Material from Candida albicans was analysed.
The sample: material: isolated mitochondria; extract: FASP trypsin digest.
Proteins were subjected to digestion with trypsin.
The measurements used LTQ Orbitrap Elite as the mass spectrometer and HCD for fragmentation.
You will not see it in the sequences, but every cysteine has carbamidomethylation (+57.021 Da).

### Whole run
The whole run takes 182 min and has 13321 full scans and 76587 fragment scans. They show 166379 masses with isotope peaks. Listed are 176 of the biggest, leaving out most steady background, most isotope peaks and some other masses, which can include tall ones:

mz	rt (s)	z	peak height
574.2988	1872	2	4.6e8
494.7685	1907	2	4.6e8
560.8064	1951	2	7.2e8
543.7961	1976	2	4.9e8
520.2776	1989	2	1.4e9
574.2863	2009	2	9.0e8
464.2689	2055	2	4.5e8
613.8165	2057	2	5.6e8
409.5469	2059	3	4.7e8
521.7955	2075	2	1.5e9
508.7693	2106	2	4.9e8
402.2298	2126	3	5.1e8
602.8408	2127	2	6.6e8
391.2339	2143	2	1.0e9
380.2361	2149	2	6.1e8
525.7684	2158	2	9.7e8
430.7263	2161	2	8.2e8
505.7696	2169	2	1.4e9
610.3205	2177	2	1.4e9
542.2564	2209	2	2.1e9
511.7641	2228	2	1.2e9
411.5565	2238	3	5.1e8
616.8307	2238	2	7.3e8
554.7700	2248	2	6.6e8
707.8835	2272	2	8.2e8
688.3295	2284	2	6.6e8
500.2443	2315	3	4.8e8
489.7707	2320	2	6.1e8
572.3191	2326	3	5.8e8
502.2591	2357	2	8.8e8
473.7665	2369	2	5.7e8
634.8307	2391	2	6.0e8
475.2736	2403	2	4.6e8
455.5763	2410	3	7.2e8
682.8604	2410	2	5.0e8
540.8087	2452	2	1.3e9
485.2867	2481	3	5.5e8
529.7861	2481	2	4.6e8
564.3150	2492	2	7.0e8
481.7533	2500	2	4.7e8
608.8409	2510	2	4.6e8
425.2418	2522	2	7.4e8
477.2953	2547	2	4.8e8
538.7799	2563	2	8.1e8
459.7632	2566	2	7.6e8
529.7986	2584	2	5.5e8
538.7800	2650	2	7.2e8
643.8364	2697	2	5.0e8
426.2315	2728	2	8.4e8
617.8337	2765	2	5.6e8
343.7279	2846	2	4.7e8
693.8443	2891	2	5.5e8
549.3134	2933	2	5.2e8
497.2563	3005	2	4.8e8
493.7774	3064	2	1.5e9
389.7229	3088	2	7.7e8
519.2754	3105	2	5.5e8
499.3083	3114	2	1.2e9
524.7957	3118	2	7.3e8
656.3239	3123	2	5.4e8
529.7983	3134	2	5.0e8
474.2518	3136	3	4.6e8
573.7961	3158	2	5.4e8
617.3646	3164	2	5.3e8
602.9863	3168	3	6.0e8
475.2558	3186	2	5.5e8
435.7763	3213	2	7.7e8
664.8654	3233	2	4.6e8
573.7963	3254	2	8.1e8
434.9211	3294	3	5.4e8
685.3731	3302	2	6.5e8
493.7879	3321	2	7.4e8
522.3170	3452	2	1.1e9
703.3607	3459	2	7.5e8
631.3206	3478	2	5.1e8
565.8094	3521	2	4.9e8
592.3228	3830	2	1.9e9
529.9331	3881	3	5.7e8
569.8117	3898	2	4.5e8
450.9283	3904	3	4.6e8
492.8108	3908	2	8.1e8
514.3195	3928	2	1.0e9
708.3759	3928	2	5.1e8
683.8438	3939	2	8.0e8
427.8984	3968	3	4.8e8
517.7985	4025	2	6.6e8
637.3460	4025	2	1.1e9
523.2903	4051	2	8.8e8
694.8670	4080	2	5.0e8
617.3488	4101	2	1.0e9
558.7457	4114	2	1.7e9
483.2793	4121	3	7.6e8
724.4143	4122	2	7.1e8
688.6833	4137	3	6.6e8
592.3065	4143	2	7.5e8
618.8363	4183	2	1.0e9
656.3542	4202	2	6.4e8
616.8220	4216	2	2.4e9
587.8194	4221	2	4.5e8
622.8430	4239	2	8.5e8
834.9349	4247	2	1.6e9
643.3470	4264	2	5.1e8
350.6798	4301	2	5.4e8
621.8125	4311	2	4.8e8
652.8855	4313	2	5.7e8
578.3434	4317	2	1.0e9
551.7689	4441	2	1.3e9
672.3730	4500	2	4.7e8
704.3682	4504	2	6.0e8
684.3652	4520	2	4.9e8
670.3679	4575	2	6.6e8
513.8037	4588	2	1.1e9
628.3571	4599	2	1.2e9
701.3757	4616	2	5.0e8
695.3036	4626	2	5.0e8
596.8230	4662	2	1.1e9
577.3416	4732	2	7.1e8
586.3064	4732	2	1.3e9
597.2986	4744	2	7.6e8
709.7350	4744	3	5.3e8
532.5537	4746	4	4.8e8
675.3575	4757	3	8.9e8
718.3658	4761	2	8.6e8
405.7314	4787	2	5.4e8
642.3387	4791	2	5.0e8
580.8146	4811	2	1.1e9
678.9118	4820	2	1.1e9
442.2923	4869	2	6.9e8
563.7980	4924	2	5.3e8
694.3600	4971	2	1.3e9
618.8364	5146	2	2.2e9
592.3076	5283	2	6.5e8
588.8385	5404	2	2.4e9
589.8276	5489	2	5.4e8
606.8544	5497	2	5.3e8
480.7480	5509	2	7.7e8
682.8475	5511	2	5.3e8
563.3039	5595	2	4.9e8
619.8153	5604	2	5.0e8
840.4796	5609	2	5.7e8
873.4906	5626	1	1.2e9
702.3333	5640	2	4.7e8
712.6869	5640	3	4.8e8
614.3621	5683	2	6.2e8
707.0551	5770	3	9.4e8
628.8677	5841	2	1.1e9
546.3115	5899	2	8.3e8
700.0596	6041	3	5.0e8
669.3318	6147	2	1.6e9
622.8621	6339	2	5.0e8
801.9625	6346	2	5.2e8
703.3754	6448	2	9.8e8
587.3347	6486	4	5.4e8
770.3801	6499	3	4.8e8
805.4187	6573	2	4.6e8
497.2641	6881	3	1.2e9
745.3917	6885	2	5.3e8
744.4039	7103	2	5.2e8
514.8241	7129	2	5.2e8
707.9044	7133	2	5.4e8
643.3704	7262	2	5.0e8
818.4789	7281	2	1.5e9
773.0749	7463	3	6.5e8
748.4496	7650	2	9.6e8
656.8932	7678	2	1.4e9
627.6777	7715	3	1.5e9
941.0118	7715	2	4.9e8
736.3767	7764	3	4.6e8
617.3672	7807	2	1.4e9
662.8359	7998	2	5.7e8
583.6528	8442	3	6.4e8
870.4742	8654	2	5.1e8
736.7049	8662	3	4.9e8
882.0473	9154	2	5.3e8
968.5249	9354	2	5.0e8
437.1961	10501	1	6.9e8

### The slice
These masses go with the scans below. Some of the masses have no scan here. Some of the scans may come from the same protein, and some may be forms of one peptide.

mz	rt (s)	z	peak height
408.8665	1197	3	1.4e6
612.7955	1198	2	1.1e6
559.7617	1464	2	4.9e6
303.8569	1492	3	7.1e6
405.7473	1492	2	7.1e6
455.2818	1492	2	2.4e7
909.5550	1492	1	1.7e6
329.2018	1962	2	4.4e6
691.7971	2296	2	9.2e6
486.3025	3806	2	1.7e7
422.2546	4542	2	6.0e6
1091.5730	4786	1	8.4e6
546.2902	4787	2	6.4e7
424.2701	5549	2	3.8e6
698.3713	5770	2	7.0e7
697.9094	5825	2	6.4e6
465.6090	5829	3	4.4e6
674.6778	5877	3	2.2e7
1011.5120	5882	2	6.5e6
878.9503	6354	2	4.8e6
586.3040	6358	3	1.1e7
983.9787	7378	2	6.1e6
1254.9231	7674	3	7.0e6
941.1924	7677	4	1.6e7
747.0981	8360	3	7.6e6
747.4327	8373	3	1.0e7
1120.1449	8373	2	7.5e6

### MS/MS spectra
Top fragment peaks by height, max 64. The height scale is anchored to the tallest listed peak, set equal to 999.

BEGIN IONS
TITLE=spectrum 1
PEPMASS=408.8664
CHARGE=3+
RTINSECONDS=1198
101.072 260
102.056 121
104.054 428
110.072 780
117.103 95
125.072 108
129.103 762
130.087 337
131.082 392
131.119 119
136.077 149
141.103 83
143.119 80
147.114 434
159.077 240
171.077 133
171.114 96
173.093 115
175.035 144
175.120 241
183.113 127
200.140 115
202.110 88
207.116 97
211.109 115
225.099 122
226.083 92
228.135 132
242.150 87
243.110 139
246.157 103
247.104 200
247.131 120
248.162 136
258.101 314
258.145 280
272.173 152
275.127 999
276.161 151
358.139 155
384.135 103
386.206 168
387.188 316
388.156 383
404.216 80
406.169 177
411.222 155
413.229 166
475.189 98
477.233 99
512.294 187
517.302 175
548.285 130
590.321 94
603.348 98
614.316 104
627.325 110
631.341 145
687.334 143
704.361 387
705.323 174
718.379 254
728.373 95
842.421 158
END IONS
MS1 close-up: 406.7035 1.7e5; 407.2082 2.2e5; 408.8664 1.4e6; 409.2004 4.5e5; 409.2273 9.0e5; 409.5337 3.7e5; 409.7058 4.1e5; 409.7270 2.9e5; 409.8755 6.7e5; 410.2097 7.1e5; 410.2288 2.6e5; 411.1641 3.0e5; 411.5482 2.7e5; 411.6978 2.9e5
Plausible peptides:
  HHMSTNLQEK: very high
From: Mannosyl-oligosaccharide glucosidase (CWH41, A0A1D8PMH9)
Fragment matches:
101.072: Q immonium
102.056: E immonium
104.054: M immonium
110.072: H immonium
129.103: y1-H2O
130.087: y1-NH3
147.114: y1
200.140: int. NL-CO
228.135: int. NL
242.150: int. LQ
247.104: b4++
247.131: a2
258.145: y2-H2O
275.127: b2
276.161: y2
386.206: y3-H2O
387.188: y3-NH3
388.156: b3-H2O
404.216: y3
406.169: b3
475.189: b4-H2O
517.302: y4
614.316: y5-NH3
631.341: y5

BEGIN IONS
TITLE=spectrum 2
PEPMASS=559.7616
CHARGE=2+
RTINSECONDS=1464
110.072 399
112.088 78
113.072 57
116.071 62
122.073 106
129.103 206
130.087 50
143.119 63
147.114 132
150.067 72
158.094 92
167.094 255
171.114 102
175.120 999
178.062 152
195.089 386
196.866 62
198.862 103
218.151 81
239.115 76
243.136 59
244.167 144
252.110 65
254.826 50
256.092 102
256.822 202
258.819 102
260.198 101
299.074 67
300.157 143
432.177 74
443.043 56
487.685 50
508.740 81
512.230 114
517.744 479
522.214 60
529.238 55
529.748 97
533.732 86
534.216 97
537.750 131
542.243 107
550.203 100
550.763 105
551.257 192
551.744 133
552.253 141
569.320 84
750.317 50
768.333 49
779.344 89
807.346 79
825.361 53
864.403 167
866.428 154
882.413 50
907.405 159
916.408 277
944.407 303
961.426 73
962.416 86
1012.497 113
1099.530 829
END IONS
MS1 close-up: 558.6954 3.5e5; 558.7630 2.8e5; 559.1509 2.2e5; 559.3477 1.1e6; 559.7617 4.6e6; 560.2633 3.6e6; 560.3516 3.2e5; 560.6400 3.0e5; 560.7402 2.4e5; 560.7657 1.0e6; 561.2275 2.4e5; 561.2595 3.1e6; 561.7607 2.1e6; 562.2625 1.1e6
Plausible peptides:
  GHGFEGVTHR with a sodium ion in place of a proton (+21.982 Da); the site is not settled: high
From: Large ribosomal subunit protein uL3 (RPL3, Q59LS1)
Fragment matches:
110.072: H immonium
112.088: R-NH3 immonium
158.094: y1-NH3
167.094: a2
175.120: y1
195.089: b2
252.110: b3
522.214: a5
550.203: b5
550.763: p-H2O++
569.320: y5
807.346: b8
907.405: y8-NH3
916.408: a9
944.407: b9

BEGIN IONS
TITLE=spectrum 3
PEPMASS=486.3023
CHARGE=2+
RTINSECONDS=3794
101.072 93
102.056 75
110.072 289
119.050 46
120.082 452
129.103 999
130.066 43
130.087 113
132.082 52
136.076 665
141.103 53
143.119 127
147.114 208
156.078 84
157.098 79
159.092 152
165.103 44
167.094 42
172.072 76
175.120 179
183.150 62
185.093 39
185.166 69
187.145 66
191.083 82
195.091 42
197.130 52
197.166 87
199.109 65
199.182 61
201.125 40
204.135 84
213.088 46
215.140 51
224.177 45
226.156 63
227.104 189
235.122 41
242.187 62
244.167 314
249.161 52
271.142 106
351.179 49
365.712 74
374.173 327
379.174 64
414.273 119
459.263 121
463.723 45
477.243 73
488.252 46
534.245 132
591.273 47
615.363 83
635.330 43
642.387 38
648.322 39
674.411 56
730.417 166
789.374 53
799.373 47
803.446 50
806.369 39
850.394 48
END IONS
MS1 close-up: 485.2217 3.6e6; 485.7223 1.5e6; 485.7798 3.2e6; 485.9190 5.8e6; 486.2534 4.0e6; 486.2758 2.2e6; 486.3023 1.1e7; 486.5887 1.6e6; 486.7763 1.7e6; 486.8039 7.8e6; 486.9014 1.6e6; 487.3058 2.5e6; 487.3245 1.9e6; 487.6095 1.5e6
Plausible peptides:
  KLPEFIPK: high
From: DUF4112 domain-containing protein (CAALFM_C103150CA, A0A1D8PCZ2)
Fragment matches:
102.056: E immonium
120.082: F immonium
129.103: y1-H2O
130.087: y1-NH3
147.114: y1
224.177: b2-H2O
226.156: y2-H2O
242.187: b2
244.167: y2
365.712: y6++
730.417: y6

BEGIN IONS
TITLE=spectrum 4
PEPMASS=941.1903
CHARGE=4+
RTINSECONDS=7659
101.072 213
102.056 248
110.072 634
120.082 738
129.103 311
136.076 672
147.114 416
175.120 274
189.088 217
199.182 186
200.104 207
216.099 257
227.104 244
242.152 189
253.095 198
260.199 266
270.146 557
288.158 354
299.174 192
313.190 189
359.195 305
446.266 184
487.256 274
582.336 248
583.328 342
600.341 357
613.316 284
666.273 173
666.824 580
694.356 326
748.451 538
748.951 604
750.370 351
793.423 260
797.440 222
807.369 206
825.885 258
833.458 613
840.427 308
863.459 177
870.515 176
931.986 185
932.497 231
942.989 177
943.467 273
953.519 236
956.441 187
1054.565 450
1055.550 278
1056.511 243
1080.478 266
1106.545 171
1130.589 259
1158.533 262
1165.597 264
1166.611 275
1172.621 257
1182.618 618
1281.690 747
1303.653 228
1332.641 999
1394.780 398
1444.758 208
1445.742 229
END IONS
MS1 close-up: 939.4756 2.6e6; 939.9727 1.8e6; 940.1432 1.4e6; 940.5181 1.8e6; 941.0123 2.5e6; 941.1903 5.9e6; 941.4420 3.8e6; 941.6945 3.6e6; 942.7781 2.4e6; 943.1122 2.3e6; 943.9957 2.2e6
Plausible peptides:
  TNLDHLVTFGDANHDPYFEEIPENELHFYQR via the M+1 peak: moderate
  TNLDHLVTFGDAN[+0.9840]HDPYFEEIPENELHFYQR: very low
From: DUF4112 domain-containing protein (CAALFM_C103150CA, A0A1D8PCZ2)
Fragment matches, taking the likeliest candidate:
101.072: Q immonium
102.056: E immonium
110.072: H immonium
120.082: F immonium
136.076: Y immonium
175.120: y1
216.099: b2
613.316: y4
666.824: y10++
694.356: b6
750.370: y5
793.423: b7
825.885: b15++
863.459: y6
956.441: y23+++
1106.545: y8
1332.641: y10

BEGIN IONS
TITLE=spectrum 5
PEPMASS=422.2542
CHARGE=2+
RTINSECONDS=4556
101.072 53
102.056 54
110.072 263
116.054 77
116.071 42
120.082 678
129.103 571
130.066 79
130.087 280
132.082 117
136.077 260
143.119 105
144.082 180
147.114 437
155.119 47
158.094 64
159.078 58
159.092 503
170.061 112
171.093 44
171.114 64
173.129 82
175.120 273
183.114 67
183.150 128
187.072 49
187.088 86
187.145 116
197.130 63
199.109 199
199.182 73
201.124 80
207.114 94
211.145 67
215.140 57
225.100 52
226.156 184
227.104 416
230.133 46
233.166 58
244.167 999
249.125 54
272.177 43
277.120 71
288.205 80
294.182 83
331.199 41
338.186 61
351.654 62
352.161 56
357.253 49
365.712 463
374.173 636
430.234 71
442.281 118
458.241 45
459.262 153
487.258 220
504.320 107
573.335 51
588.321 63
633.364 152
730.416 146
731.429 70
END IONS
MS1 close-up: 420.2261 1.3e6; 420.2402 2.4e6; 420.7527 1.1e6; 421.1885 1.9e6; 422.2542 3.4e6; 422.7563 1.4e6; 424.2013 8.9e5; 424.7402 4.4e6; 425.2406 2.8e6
Compared with scan 3, this peptide measures about 128.10 Da lighter. Recurring here: scan 3's y1, y2, y6 and y6++.
Plausible peptides:
  LPEFIPK: very high
From: DUF4112 domain-containing protein (CAALFM_C103150CA, A0A1D8PCZ2)
Fragment matches:
102.056: E immonium
120.082: F immonium
129.103: y1-H2O
130.087: y1-NH3
147.114: y1
183.150: a2
211.145: b2
226.156: y2-H2O
244.167: y2
357.253: y3
365.712: y6++
374.173: int. PEF
459.262: a4
487.258: b4
504.320: y4
633.364: y5
730.416: y6

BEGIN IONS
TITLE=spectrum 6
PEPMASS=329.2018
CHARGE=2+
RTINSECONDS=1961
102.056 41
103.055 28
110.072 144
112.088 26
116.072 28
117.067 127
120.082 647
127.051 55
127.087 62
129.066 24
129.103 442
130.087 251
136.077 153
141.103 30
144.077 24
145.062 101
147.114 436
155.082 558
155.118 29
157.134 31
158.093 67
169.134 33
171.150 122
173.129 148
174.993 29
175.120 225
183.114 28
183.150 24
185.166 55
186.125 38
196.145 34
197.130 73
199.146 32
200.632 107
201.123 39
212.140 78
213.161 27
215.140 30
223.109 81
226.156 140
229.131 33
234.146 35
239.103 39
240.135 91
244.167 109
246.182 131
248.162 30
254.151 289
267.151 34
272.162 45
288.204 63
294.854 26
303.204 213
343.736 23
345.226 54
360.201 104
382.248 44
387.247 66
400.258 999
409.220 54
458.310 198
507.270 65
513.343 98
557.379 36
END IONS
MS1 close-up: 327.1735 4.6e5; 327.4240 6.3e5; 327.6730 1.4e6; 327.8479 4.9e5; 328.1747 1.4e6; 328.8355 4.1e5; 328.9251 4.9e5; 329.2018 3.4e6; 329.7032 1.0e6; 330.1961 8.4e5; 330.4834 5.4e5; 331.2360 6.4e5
Plausible peptides:
  GSIPGVK: high
From: Large ribosomal subunit protein uL3 (RPL3, Q59LS1)
Fragment matches:
117.067: a2
127.051: b2-H2O
129.103: y1-H2O
130.087: y1-NH3
145.062: b2
147.114: y1
200.632: y4++
240.135: b3-H2O
246.182: y2
254.151: int. PGV
303.204: y3
382.248: y4-H2O
400.258: y4
513.343: y5

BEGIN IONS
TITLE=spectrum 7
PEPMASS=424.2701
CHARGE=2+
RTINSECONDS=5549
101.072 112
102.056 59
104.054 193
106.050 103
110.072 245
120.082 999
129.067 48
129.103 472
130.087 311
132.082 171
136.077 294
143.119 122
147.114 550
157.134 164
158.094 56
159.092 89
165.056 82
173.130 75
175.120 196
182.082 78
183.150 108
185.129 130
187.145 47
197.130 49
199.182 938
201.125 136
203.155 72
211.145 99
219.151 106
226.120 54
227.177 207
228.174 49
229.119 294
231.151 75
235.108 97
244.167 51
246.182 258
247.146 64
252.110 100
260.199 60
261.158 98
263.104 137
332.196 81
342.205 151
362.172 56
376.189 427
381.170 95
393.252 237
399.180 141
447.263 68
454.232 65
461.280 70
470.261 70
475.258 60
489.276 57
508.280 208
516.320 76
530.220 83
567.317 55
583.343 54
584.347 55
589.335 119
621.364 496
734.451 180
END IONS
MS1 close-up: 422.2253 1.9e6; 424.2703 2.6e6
Plausible peptides:
  IIIDFVK: very high
From: Mannosyl-oligosaccharide glucosidase (CWH41, A0A1D8PMH9)
Fragment matches:
120.082: F immonium
129.103: y1-H2O
130.087: y1-NH3
147.114: y1
199.182: a2
201.125: int. ID-CO
219.151: int. FV-CO
227.177: b2
228.174: y2-H2O
229.119: int. ID
235.108: int. DF-CO
246.182: y2
247.146: int. FV
263.104: int. DF
342.205: int. IID
362.172: int. DFV
376.189: int. IDF
393.252: y3
475.258: int. IDFV
489.276: int. IIDF
508.280: y4
584.347: b5-H2O
621.364: y5
734.451: y6

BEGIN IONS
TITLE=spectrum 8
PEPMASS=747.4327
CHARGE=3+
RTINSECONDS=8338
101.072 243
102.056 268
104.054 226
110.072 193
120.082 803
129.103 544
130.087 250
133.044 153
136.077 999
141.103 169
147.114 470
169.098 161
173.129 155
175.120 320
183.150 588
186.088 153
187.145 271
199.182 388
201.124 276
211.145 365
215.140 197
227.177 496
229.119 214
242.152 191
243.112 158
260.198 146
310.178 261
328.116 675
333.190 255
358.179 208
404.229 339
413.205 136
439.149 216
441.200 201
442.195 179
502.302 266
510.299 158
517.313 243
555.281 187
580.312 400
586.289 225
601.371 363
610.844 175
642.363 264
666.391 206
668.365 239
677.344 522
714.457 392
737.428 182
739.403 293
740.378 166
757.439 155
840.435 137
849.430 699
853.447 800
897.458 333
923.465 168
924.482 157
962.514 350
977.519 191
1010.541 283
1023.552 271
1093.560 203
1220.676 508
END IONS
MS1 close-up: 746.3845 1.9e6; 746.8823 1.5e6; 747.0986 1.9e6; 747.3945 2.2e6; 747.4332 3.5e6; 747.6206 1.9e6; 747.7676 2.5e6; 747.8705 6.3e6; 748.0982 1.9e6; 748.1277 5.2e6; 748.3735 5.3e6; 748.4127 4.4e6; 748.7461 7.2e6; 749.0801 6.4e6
Plausible peptides:
  ILLQSAPPYIDSNLIVNQIK via the M+1 peak: high
From: Zn(2+) transporter (ZRC1, A0A1D8PGL8)
Fragment matches:
101.072: Q immonium
129.103: y1-H2O
130.087: y1-NH3
136.077: Y immonium
147.114: y1
199.182: a2
227.177: b2
260.198: y2
502.302: y4
601.371: y5
714.457: y6

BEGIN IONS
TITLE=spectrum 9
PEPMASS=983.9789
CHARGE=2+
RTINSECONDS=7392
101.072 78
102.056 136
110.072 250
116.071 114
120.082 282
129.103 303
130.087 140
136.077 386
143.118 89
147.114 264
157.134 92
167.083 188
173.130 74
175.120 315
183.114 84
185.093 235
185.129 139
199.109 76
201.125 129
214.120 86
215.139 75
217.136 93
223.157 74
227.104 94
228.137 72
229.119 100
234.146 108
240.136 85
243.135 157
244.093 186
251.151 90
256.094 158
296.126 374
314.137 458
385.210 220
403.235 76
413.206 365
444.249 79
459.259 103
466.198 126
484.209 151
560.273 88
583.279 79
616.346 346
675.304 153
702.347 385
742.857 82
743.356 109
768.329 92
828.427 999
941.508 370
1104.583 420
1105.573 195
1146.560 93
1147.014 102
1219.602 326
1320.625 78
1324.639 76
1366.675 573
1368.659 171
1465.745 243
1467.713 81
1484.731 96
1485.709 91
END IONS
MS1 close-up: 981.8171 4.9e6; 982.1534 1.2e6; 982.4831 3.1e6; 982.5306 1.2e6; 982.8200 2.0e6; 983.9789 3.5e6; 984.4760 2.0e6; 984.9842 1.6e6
Plausible peptides:
  STPSEVFDYLPDNVVER: very high
From: Zn(2+) transporter (ZRC1, A0A1D8PGL8)
Fragment matches:
102.056: E immonium
120.082: F immonium
136.077: Y immonium
175.120: y1
296.126: int. PSE-H2O
314.137: int. PSE
403.235: y3
413.206: int. PSEV
484.209: b5-H2O
560.273: int. PSEVF
583.279: b6-H2O
616.346: y5
675.304: int. PSEVFD
828.427: y7
941.508: y8
1104.583: y9
1219.602: y10
1366.675: y11
1465.745: y12

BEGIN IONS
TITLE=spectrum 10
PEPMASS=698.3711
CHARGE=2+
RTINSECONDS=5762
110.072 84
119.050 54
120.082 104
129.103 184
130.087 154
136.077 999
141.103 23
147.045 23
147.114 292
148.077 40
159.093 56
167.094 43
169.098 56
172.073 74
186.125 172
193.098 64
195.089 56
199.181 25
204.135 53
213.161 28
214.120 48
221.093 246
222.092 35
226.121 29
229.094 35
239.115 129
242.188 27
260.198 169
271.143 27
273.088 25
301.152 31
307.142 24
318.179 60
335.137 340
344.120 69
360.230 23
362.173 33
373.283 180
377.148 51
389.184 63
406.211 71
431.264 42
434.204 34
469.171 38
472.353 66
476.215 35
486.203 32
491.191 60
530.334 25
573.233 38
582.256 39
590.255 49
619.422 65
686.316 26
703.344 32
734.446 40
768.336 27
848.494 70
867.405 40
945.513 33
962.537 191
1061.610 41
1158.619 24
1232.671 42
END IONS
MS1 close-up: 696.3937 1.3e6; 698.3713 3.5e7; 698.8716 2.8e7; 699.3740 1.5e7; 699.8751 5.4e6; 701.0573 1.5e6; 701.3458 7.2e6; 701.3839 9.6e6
Plausible peptides:
  YGNVNNDFVLLK: very high
From: Large ribosomal subunit protein uL3 (RPL3, Q59LS1)
Fragment matches:
120.082: F immonium
129.103: y1-H2O
130.087: y1-NH3
136.077: Y immonium
147.114: y1
172.073: int. GN
186.125: int. NV-CO
193.098: a2
213.161: int. VL
214.120: int. NV
221.093: b2
229.094: int. NN
242.188: y2-H2O
260.198: y2
271.143: int. GNV
307.142: a3
335.137: b3
344.120: int. NND
360.230: int. FVL
362.173: int. DFV
373.283: y3
377.148: int. NDF
406.211: a4
434.204: b4
472.353: y4
476.215: int. NDFV
491.191: int. NNDF
619.422: y5
734.446: y6
848.494: y7
945.513: y8-NH3
962.537: y8
1061.610: y9
1158.619: y10-NH3
1232.671: y11
Apparently also in the isolation window: THDDLWVVLNGK/2 at m/z 698.87, with y2 204.135, b2 239.115, y3 318.179, y4 431.264, b4 469.171, y5 530.334, b5 582.256, b6 768.336, b7 867.405

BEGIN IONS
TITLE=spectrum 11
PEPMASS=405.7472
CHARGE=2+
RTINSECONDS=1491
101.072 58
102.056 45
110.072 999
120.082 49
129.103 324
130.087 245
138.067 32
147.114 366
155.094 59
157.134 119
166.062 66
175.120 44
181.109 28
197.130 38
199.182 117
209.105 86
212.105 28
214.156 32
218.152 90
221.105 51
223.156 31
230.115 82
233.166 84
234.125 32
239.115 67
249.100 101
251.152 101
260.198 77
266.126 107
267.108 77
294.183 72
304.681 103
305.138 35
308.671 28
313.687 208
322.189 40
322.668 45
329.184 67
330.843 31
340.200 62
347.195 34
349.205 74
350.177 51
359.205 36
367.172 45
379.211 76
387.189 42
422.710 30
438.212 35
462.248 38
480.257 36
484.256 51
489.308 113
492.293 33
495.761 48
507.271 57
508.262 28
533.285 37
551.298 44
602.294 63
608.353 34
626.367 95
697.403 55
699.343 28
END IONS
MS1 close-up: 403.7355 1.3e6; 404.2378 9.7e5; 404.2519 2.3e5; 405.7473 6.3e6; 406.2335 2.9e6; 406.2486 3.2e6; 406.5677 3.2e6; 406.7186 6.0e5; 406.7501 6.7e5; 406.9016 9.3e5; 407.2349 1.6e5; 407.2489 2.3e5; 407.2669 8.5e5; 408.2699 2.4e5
Plausible peptides:
  LAHTQIK: high
From: Large ribosomal subunit protein uL3 (RPL3, Q59LS1)
Fragment matches:
101.072: Q immonium
110.072: H immonium
129.103: y1-H2O
130.087: y1-NH3
147.114: y1
157.134: a2
181.109: int. AH-CO
209.105: int. AH
212.105: int. TQ-H2O
221.105: int. HT-H2O
230.115: int. TQ
239.115: int. HT
260.198: y2
304.681: y5-H2O++
313.687: y5++
322.189: b3
340.200: y6-H2O++
349.205: y6++
367.172: int. HTQ
438.212: int. AHTQ
480.257: int. HTQI
489.308: y4
533.285: b5-H2O
551.298: b5
608.353: y5-H2O
626.367: y5
697.403: y6

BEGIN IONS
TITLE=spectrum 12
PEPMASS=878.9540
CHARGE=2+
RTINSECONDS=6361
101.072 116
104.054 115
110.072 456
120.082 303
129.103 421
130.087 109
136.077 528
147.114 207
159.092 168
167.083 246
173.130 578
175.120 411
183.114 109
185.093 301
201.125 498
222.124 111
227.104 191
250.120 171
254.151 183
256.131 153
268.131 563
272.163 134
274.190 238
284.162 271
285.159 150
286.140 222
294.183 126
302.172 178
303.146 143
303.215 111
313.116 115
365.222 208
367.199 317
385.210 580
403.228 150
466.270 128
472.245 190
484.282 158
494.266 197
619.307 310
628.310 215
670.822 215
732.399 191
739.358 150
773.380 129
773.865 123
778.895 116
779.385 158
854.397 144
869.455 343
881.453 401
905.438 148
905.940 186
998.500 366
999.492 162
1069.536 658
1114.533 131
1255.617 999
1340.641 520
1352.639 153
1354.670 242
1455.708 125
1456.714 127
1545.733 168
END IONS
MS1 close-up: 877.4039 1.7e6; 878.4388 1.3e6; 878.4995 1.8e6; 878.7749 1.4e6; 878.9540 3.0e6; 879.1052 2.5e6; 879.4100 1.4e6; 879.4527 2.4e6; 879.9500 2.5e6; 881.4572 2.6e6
Plausible peptides:
  SLTTVWAEHLSEEVR: very high
From: Large ribosomal subunit protein uL3 (RPL3, Q59LS1)
Fragment matches:
110.072: H immonium
159.092: W immonium
173.130: a2
175.120: y1
183.114: b2-H2O
201.125: b2
274.190: y2
284.162: b3-H2O
302.172: b3
385.210: b4-H2O
403.228: y3
484.282: b5-H2O
619.307: y5
628.310: y10++
732.399: y6
778.895: y13++
869.455: y7
998.500: y8
1069.536: y9
1255.617: y10
1354.670: b12
1455.708: y12
1456.714: y12 isotope

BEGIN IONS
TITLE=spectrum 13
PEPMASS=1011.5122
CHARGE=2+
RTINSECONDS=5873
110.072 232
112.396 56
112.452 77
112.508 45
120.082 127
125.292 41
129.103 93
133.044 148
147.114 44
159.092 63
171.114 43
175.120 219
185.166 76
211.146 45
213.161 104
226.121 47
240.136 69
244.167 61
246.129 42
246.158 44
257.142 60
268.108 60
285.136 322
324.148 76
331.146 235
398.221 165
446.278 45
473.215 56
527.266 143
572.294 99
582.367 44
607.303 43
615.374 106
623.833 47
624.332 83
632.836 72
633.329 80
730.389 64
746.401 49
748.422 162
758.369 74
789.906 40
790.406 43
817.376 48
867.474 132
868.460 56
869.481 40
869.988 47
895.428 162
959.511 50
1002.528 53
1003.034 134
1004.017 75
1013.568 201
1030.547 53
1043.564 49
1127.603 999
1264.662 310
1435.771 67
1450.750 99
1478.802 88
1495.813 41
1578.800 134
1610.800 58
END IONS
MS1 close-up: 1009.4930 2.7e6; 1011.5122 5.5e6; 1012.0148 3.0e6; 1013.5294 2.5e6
Plausible peptides:
  VACIGAWHPANVNWTVAR: very high
From: Large ribosomal subunit protein uL3 (RPL3, Q59LS1)
Fragment matches:
110.072: H immonium
133.044: C(cam) immonium
159.092: W immonium
171.114: b2
175.120: y1
246.158: y2
324.148: int. WH
331.146: b3
446.278: y4
572.294: b6
623.833: y11-H2O++
632.836: y11++
746.401: y6
758.369: b7
789.906: y14++
790.406: y14++ isotope
895.428: b8
959.511: y8
1030.547: y9
1127.603: y10
1264.662: y11
1450.750: y12
1578.800: y14

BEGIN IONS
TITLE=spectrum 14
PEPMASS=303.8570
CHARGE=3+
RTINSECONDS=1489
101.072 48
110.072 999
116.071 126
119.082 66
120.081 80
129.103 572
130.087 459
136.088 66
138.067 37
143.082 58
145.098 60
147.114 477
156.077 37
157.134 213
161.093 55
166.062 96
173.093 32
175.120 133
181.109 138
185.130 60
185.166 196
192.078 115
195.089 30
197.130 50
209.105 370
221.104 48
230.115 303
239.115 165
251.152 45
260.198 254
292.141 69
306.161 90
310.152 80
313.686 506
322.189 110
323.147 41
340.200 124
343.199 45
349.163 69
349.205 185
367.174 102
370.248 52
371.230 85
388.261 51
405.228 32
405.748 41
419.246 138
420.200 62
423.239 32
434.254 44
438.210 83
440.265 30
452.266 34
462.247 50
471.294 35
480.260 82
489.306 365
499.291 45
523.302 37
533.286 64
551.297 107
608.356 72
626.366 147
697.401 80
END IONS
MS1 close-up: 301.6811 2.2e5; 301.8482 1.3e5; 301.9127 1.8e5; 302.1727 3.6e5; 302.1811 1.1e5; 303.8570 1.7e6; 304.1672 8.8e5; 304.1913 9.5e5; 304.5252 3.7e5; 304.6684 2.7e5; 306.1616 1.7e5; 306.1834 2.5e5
Compared with scan 11, this peptide measures about 99.07 Da heavier. The two peak together, so the shorter may have broken off the longer in the ion source. Recurring here: that scan's y1, y2, y4, y5, y5++, y6 and y6++.
Plausible peptides:
  VLAHTQIK: very high
From: Large ribosomal subunit protein uL3 (RPL3, Q59LS1)
Fragment matches:
101.072: Q immonium
110.072: H immonium
129.103: y1-H2O
130.087: y1-NH3
147.114: y1
157.134: int. LA-CO
181.109: int. AH-CO
185.130: int. LA
185.166: a2
209.105: int. AH
221.104: int. HT-H2O
230.115: int. TQ
239.115: int. HT
260.198: y2
292.141: int. AHT-H2O
310.152: int. AHT
313.686: y5++
322.189: int. LAH
340.200: y6-H2O++
343.199: int. TQI
349.163: int. HTQ-H2O
349.205: y6++
367.174: int. HTQ
370.248: y3-H2O
371.230: y3-NH3
388.261: y3
405.748: y7++
423.239: int. LAHT
438.210: int. AHTQ
471.294: y4-H2O
480.260: int. HTQI
489.306: y4
608.356: y5-H2O
626.366: y5
697.401: y6

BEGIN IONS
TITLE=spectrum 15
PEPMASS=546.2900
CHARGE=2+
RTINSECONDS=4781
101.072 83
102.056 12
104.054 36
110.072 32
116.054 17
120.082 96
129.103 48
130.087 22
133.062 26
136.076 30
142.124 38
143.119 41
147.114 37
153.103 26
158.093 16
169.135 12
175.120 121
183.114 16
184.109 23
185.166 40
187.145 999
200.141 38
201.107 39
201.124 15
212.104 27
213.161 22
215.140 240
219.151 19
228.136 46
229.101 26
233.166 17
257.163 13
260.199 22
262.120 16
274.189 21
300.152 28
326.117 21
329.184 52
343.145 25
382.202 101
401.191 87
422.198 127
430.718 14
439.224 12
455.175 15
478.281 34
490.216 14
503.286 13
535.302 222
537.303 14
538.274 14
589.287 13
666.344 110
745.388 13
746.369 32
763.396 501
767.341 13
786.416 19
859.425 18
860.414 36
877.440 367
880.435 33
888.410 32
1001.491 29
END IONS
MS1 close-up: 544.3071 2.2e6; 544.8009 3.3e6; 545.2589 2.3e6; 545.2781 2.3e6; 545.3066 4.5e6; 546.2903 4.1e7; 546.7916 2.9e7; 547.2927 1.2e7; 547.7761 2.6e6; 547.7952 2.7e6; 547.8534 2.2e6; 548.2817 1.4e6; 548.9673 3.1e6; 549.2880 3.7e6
Plausible peptides:
  TINPMGGFVR: very high
From: Large ribosomal subunit protein uL3 (RPL3, Q59LS1)
Fragment matches:
104.054: M immonium
120.082: F immonium
158.093: y1-NH3
175.120: y1
184.109: int. NP-CO
187.145: a2
200.141: int. IN-CO
201.107: int. PM-CO
212.104: int. NP
215.140: b2
228.136: int. IN
229.101: int. PM
257.163: y2-NH3
262.120: int. GGF
274.189: y2
329.184: b3
343.145: int. NPM
382.202: y7++
439.224: y8++
478.281: y4
490.216: int. PMGGF
535.302: y5
589.287: int. PMGGFV
666.344: y6
746.369: y7-NH3
763.396: y7
860.414: y8-NH3
877.440: y8

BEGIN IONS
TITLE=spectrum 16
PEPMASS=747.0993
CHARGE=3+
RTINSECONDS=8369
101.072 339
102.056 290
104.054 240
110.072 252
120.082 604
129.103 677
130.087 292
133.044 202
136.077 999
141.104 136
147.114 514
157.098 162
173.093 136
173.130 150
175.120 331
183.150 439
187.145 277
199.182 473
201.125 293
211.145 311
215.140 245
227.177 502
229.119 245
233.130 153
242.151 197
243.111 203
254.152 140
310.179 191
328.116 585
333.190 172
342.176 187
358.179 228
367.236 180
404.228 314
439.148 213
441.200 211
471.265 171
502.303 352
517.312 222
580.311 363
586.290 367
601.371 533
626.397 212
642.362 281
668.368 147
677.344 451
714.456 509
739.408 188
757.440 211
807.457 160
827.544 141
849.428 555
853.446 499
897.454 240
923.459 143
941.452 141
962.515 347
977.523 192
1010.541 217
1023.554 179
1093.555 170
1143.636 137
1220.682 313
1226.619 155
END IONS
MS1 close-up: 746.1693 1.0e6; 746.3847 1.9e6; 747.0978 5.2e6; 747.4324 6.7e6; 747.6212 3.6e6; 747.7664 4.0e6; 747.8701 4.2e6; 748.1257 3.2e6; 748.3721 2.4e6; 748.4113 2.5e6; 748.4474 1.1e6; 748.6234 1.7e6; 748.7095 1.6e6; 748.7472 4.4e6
Plausible peptides:
  ILLQSAPPYIDSNLIVNQIK: high
From: Zn(2+) transporter (ZRC1, A0A1D8PGL8)
Fragment matches:
101.072: Q immonium
129.103: y1-H2O
130.087: y1-NH3
136.077: Y immonium
147.114: y1
199.182: a2
227.177: b2
358.179: int. PPY
471.265: int. PPYI
502.303: y4
586.290: int. PPYID
601.371: y5
626.397: b6
714.456: y6
807.457: y14++
827.544: y7
1143.636: y10

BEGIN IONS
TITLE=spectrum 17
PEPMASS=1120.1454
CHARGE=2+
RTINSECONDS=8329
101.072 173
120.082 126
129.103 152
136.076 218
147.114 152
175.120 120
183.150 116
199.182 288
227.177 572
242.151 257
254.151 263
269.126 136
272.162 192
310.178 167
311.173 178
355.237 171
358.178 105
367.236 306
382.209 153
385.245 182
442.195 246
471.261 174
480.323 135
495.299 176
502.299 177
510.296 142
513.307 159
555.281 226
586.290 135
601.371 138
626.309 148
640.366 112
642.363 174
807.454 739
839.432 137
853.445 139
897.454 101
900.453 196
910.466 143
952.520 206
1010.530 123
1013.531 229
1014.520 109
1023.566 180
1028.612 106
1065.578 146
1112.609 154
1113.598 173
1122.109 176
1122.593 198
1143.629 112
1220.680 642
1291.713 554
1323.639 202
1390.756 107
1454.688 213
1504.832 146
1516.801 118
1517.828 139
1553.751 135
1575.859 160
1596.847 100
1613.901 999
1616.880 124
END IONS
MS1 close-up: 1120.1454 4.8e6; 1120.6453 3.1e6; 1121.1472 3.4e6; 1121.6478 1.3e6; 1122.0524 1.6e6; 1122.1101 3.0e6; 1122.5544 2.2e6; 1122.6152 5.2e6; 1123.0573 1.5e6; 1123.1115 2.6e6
Same neutral mass as scan 16, at another charge. Shared peaks include scan 16's b2, y1, y4, y5 and y14++.
Plausible peptides:
  ILLQSAPPYIDSNLIVNQIK: high
From: Zn(2+) transporter (ZRC1, A0A1D8PGL8)
Fragment matches:
101.072: Q immonium
129.103: y1-H2O
136.076: Y immonium
147.114: y1
199.182: a2
227.177: b2
355.237: int. LLQ
358.178: int. PPY
471.261: int. PPYI
502.299: y4
586.290: int. PPYID
601.371: y5
807.454: y14++
1028.612: y9
1613.901: y14

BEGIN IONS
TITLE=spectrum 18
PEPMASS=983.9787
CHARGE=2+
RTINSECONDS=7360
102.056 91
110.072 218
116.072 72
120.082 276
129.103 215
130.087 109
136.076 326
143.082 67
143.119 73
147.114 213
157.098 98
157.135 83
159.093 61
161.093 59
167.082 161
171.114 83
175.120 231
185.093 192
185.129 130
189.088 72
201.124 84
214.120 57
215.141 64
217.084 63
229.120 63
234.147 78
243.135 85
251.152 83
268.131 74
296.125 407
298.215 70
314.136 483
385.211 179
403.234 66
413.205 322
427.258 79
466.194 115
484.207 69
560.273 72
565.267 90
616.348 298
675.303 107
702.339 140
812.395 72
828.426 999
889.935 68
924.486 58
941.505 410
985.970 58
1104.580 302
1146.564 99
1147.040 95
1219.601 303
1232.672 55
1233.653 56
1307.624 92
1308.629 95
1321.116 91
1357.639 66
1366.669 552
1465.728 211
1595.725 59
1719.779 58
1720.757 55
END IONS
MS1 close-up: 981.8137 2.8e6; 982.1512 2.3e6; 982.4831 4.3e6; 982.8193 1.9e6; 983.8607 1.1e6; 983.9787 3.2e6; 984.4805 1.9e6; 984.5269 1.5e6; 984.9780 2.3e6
Same precursor as scan 9. Shared peaks include scan 9's y3, y5, y7, y8, y9, y10, y11 and y12.
Plausible peptides:
  STPSEVFDYLPDNVVER: very high
From: Zn(2+) transporter (ZRC1, A0A1D8PGL8)
Fragment matches:
102.056: E immonium
120.082: F immonium
136.076: Y immonium
157.098: int. PS-CO
161.093: a2
167.082: int. PS-H2O
175.120: y1
185.093: int. PS
189.088: b2
201.124: int. EV-CO
214.120: int. NV
217.084: int. SE
229.120: int. EV
268.131: b3-H2O
296.125: int. PSE-H2O
314.136: int. PSE
403.234: y3
413.205: int. PSEV
484.207: b5-H2O
560.273: int. PSEVF
616.348: y5
675.303: int. PSEVFD
828.426: y7
889.935: y15++
924.486: y8-NH3
941.505: y8
1104.580: y9
1219.601: y10
1366.669: y11
1465.728: y12

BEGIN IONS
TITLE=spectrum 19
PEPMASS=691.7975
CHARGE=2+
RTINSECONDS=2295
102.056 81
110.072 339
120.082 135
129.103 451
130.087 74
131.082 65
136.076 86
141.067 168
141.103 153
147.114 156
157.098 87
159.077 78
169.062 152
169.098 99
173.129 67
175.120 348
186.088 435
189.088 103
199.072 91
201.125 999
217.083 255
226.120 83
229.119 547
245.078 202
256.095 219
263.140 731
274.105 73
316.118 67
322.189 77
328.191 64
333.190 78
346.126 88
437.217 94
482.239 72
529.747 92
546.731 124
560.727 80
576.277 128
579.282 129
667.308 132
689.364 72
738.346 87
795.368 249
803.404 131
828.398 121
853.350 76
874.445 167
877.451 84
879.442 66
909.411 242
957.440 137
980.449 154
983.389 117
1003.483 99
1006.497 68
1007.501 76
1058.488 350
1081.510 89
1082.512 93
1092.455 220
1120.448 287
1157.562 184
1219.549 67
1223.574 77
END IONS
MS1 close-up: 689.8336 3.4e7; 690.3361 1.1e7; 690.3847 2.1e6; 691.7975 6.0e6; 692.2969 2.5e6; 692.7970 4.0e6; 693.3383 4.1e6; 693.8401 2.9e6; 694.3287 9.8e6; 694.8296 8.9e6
Plausible peptides:
  GTDEANGATEFDR: very high
From: Large ribosomal subunit protein uL3 (RPL3, Q59LS1)
Fragment matches:
102.056: E immonium
120.082: F immonium
131.082: a2
141.067: b2-H2O
159.077: b2
175.120: y1
256.095: b3-H2O
274.105: b3
316.118: int. DEA
346.126: int. TDE
437.217: y3
546.731: y10-NH3++
667.308: y5
738.346: y6
795.368: y7
909.411: y8
980.449: y9
1092.455: y10-NH3

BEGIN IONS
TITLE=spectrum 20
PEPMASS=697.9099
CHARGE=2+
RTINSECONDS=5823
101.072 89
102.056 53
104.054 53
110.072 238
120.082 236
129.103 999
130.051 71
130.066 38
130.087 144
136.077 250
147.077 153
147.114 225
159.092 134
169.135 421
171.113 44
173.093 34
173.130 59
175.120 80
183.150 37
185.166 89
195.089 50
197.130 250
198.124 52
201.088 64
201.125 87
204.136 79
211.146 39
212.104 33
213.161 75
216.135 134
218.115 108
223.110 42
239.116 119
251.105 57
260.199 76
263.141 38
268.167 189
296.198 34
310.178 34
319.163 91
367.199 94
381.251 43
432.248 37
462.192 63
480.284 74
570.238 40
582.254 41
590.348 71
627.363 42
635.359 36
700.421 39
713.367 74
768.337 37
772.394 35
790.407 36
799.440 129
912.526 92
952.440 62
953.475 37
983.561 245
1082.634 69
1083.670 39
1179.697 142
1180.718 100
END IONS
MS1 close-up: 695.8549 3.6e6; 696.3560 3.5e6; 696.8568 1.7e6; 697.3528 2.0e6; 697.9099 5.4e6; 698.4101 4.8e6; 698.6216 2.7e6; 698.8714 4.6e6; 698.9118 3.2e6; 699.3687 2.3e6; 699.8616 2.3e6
Plausible peptides:
  SKPVALTAFLGYK: very high
From: Large ribosomal subunit protein uL3 (RPL3, Q59LS1)
Fragment matches:
120.082: F immonium
129.103: y1-H2O
130.087: y1-NH3
136.077: Y immonium
147.114: y1
198.124: b2-H2O
216.135: b2
268.167: int. PVA
310.178: y2
367.199: y3
381.251: int. PVAL
480.284: y4
590.348: y11++
627.363: y5
799.440: y7
912.526: y8
983.561: y9
1082.634: y10
1179.697: y11

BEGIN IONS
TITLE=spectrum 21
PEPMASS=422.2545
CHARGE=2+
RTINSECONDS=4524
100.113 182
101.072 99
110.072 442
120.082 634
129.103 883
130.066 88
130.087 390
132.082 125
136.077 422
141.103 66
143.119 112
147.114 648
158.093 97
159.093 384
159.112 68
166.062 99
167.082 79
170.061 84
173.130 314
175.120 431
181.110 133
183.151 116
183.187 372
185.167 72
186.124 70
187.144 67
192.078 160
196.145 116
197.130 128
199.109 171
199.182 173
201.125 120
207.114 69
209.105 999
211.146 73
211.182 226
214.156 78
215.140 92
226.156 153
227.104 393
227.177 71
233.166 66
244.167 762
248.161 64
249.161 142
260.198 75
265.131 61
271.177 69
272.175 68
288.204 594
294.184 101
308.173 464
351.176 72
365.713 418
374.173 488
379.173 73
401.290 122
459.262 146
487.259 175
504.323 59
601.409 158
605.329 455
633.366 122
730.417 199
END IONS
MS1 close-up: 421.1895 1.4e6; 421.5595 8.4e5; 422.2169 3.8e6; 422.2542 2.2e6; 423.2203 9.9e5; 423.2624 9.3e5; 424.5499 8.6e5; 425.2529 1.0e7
The same precursor as scan 5. The peaks in common include that scan's b2, b4, y1, y2, y4, y5, y6 and y6++.
Plausible peptides:
  LPEFIPK: very high
From: DUF4112 domain-containing protein (CAALFM_C103150CA, A0A1D8PCZ2)
Fragment matches:
120.082: F immonium
129.103: y1-H2O
130.087: y1-NH3
147.114: y1
183.151: a2
211.146: b2
226.156: y2-H2O
244.167: y2
365.713: y6++
374.173: int. PEF
459.262: a4
487.259: b4
504.323: y4
633.366: y5
730.417: y6

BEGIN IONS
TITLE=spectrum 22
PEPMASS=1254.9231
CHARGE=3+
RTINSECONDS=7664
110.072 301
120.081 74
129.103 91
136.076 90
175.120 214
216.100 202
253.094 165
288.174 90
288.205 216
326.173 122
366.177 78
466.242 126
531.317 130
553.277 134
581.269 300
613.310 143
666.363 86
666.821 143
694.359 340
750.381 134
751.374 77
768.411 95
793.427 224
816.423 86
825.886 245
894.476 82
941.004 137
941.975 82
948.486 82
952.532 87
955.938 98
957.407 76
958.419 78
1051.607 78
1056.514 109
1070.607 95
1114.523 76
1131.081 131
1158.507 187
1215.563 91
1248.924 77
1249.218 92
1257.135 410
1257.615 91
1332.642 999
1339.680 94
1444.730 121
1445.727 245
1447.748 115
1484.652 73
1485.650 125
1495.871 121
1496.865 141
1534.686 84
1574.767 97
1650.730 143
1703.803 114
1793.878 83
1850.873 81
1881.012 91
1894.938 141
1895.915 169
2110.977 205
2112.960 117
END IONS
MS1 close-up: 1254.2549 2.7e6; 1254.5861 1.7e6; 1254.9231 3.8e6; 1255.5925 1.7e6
Plausible peptides:
  TNLDHLVTFGDANHDPYFEEIPENELHFYQR via the M+2 peak: very high
From: DUF4112 domain-containing protein (CAALFM_C103150CA, A0A1D8PCZ2)
Fragment matches:
110.072: H immonium
120.081: F immonium
136.076: Y immonium
175.120: y1
216.100: b2
253.094: int. DH
366.177: int. LDH
466.242: y3
553.277: a5
581.269: b5
613.310: y4
666.363: a6
666.821: y10++
694.359: b6
750.381: y5
793.427: b7
825.886: b15++
894.476: b8
955.938: b17++
1158.507: b20++
1332.642: y10
1445.727: y11
1484.652: y24++
1574.767: y12
1650.730: b15
1703.803: y13
1850.873: y14
2110.977: y16

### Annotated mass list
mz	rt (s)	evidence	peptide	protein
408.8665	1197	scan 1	HHMSTNLQEK	CWH41
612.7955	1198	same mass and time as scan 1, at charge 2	HHMSTNLQEK	CWH41
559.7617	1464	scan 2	GHGFEGVTHR plus a sodium ion in place of a proton (+21.982 Da), site not determined	RPL3
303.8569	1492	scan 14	VLAHTQIK	RPL3
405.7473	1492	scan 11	LAHTQIK	RPL3
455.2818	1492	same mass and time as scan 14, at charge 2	VLAHTQIK	RPL3
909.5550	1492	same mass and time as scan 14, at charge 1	VLAHTQIK	RPL3
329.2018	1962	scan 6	GSIPGVK	RPL3
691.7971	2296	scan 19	GTDEANGATEFDR	RPL3
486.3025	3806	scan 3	KLPEFIPK	DUF4112 domain-containing protein (A0A1D8PCZ2)
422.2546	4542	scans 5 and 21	LPEFIPK	DUF4112 domain-containing protein (A0A1D8PCZ2)
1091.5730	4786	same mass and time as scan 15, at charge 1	TINPMGGFVR	RPL3
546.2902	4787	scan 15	TINPMGGFVR	RPL3
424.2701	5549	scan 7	IIIDFVK	CWH41
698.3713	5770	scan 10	YGNVNNDFVLLK	RPL3
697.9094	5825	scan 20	SKPVALTAFLGYK	RPL3
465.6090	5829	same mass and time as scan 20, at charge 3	SKPVALTAFLGYK	RPL3
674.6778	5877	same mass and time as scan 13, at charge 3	VACIGAWHPANVNWTVAR	RPL3
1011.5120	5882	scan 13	VACIGAWHPANVNWTVAR	RPL3
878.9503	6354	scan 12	SLTTVWAEHLSEEVR	RPL3
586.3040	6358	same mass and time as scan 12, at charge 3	SLTTVWAEHLSEEVR	RPL3
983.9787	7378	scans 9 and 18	STPSEVFDYLPDNVVER	ZRC1
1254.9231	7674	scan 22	TNLDHLVTFGDANHDPYFEEIPENELHFYQR via the M+2 peak	DUF4112 domain-containing protein (A0A1D8PCZ2)
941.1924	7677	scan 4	TNLDHLVTFGDANHDPYFEEIPENELHFYQR via the M+1 peak (uncertain)	DUF4112 domain-containing protein (A0A1D8PCZ2)
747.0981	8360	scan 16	ILLQSAPPYIDSNLIVNQIK	ZRC1
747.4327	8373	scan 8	ILLQSAPPYIDSNLIVNQIK via the M+1 peak	ZRC1
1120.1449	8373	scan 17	ILLQSAPPYIDSNLIVNQIK	ZRC1

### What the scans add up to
- Scans 1 and 7: 2 peptides of Mannosyl-oligosaccharide glucosidase (CWH41, A0A1D8PMH9). These scans cover residues 129-135 and 760-769 of its 830 residues.
- Scans 2, 6, 10, 11, 12, 13, 14, 15, 19 and 20: 10 peptides of Large ribosomal subunit protein uL3 (RPL3, Q59LS1). These scans cover residues 38-50, 101-115, 160-167, 223-232, 249-266, 288-300 and 304-332 of its 389 residues.
- Scans 3, 4, 5, 21 and 22: 3 peptides of DUF4112 domain-containing protein (CAALFM_C103150CA, A0A1D8PCZ2). These scans cover residues 13-43 and 51-58 of its 221 residues.
- Scans 8, 9, 16, 17 and 18: 2 peptides of Zn(2+) transporter (ZRC1, A0A1D8PGL8). These scans cover residues 201-217 and 336-355 of its 478 residues.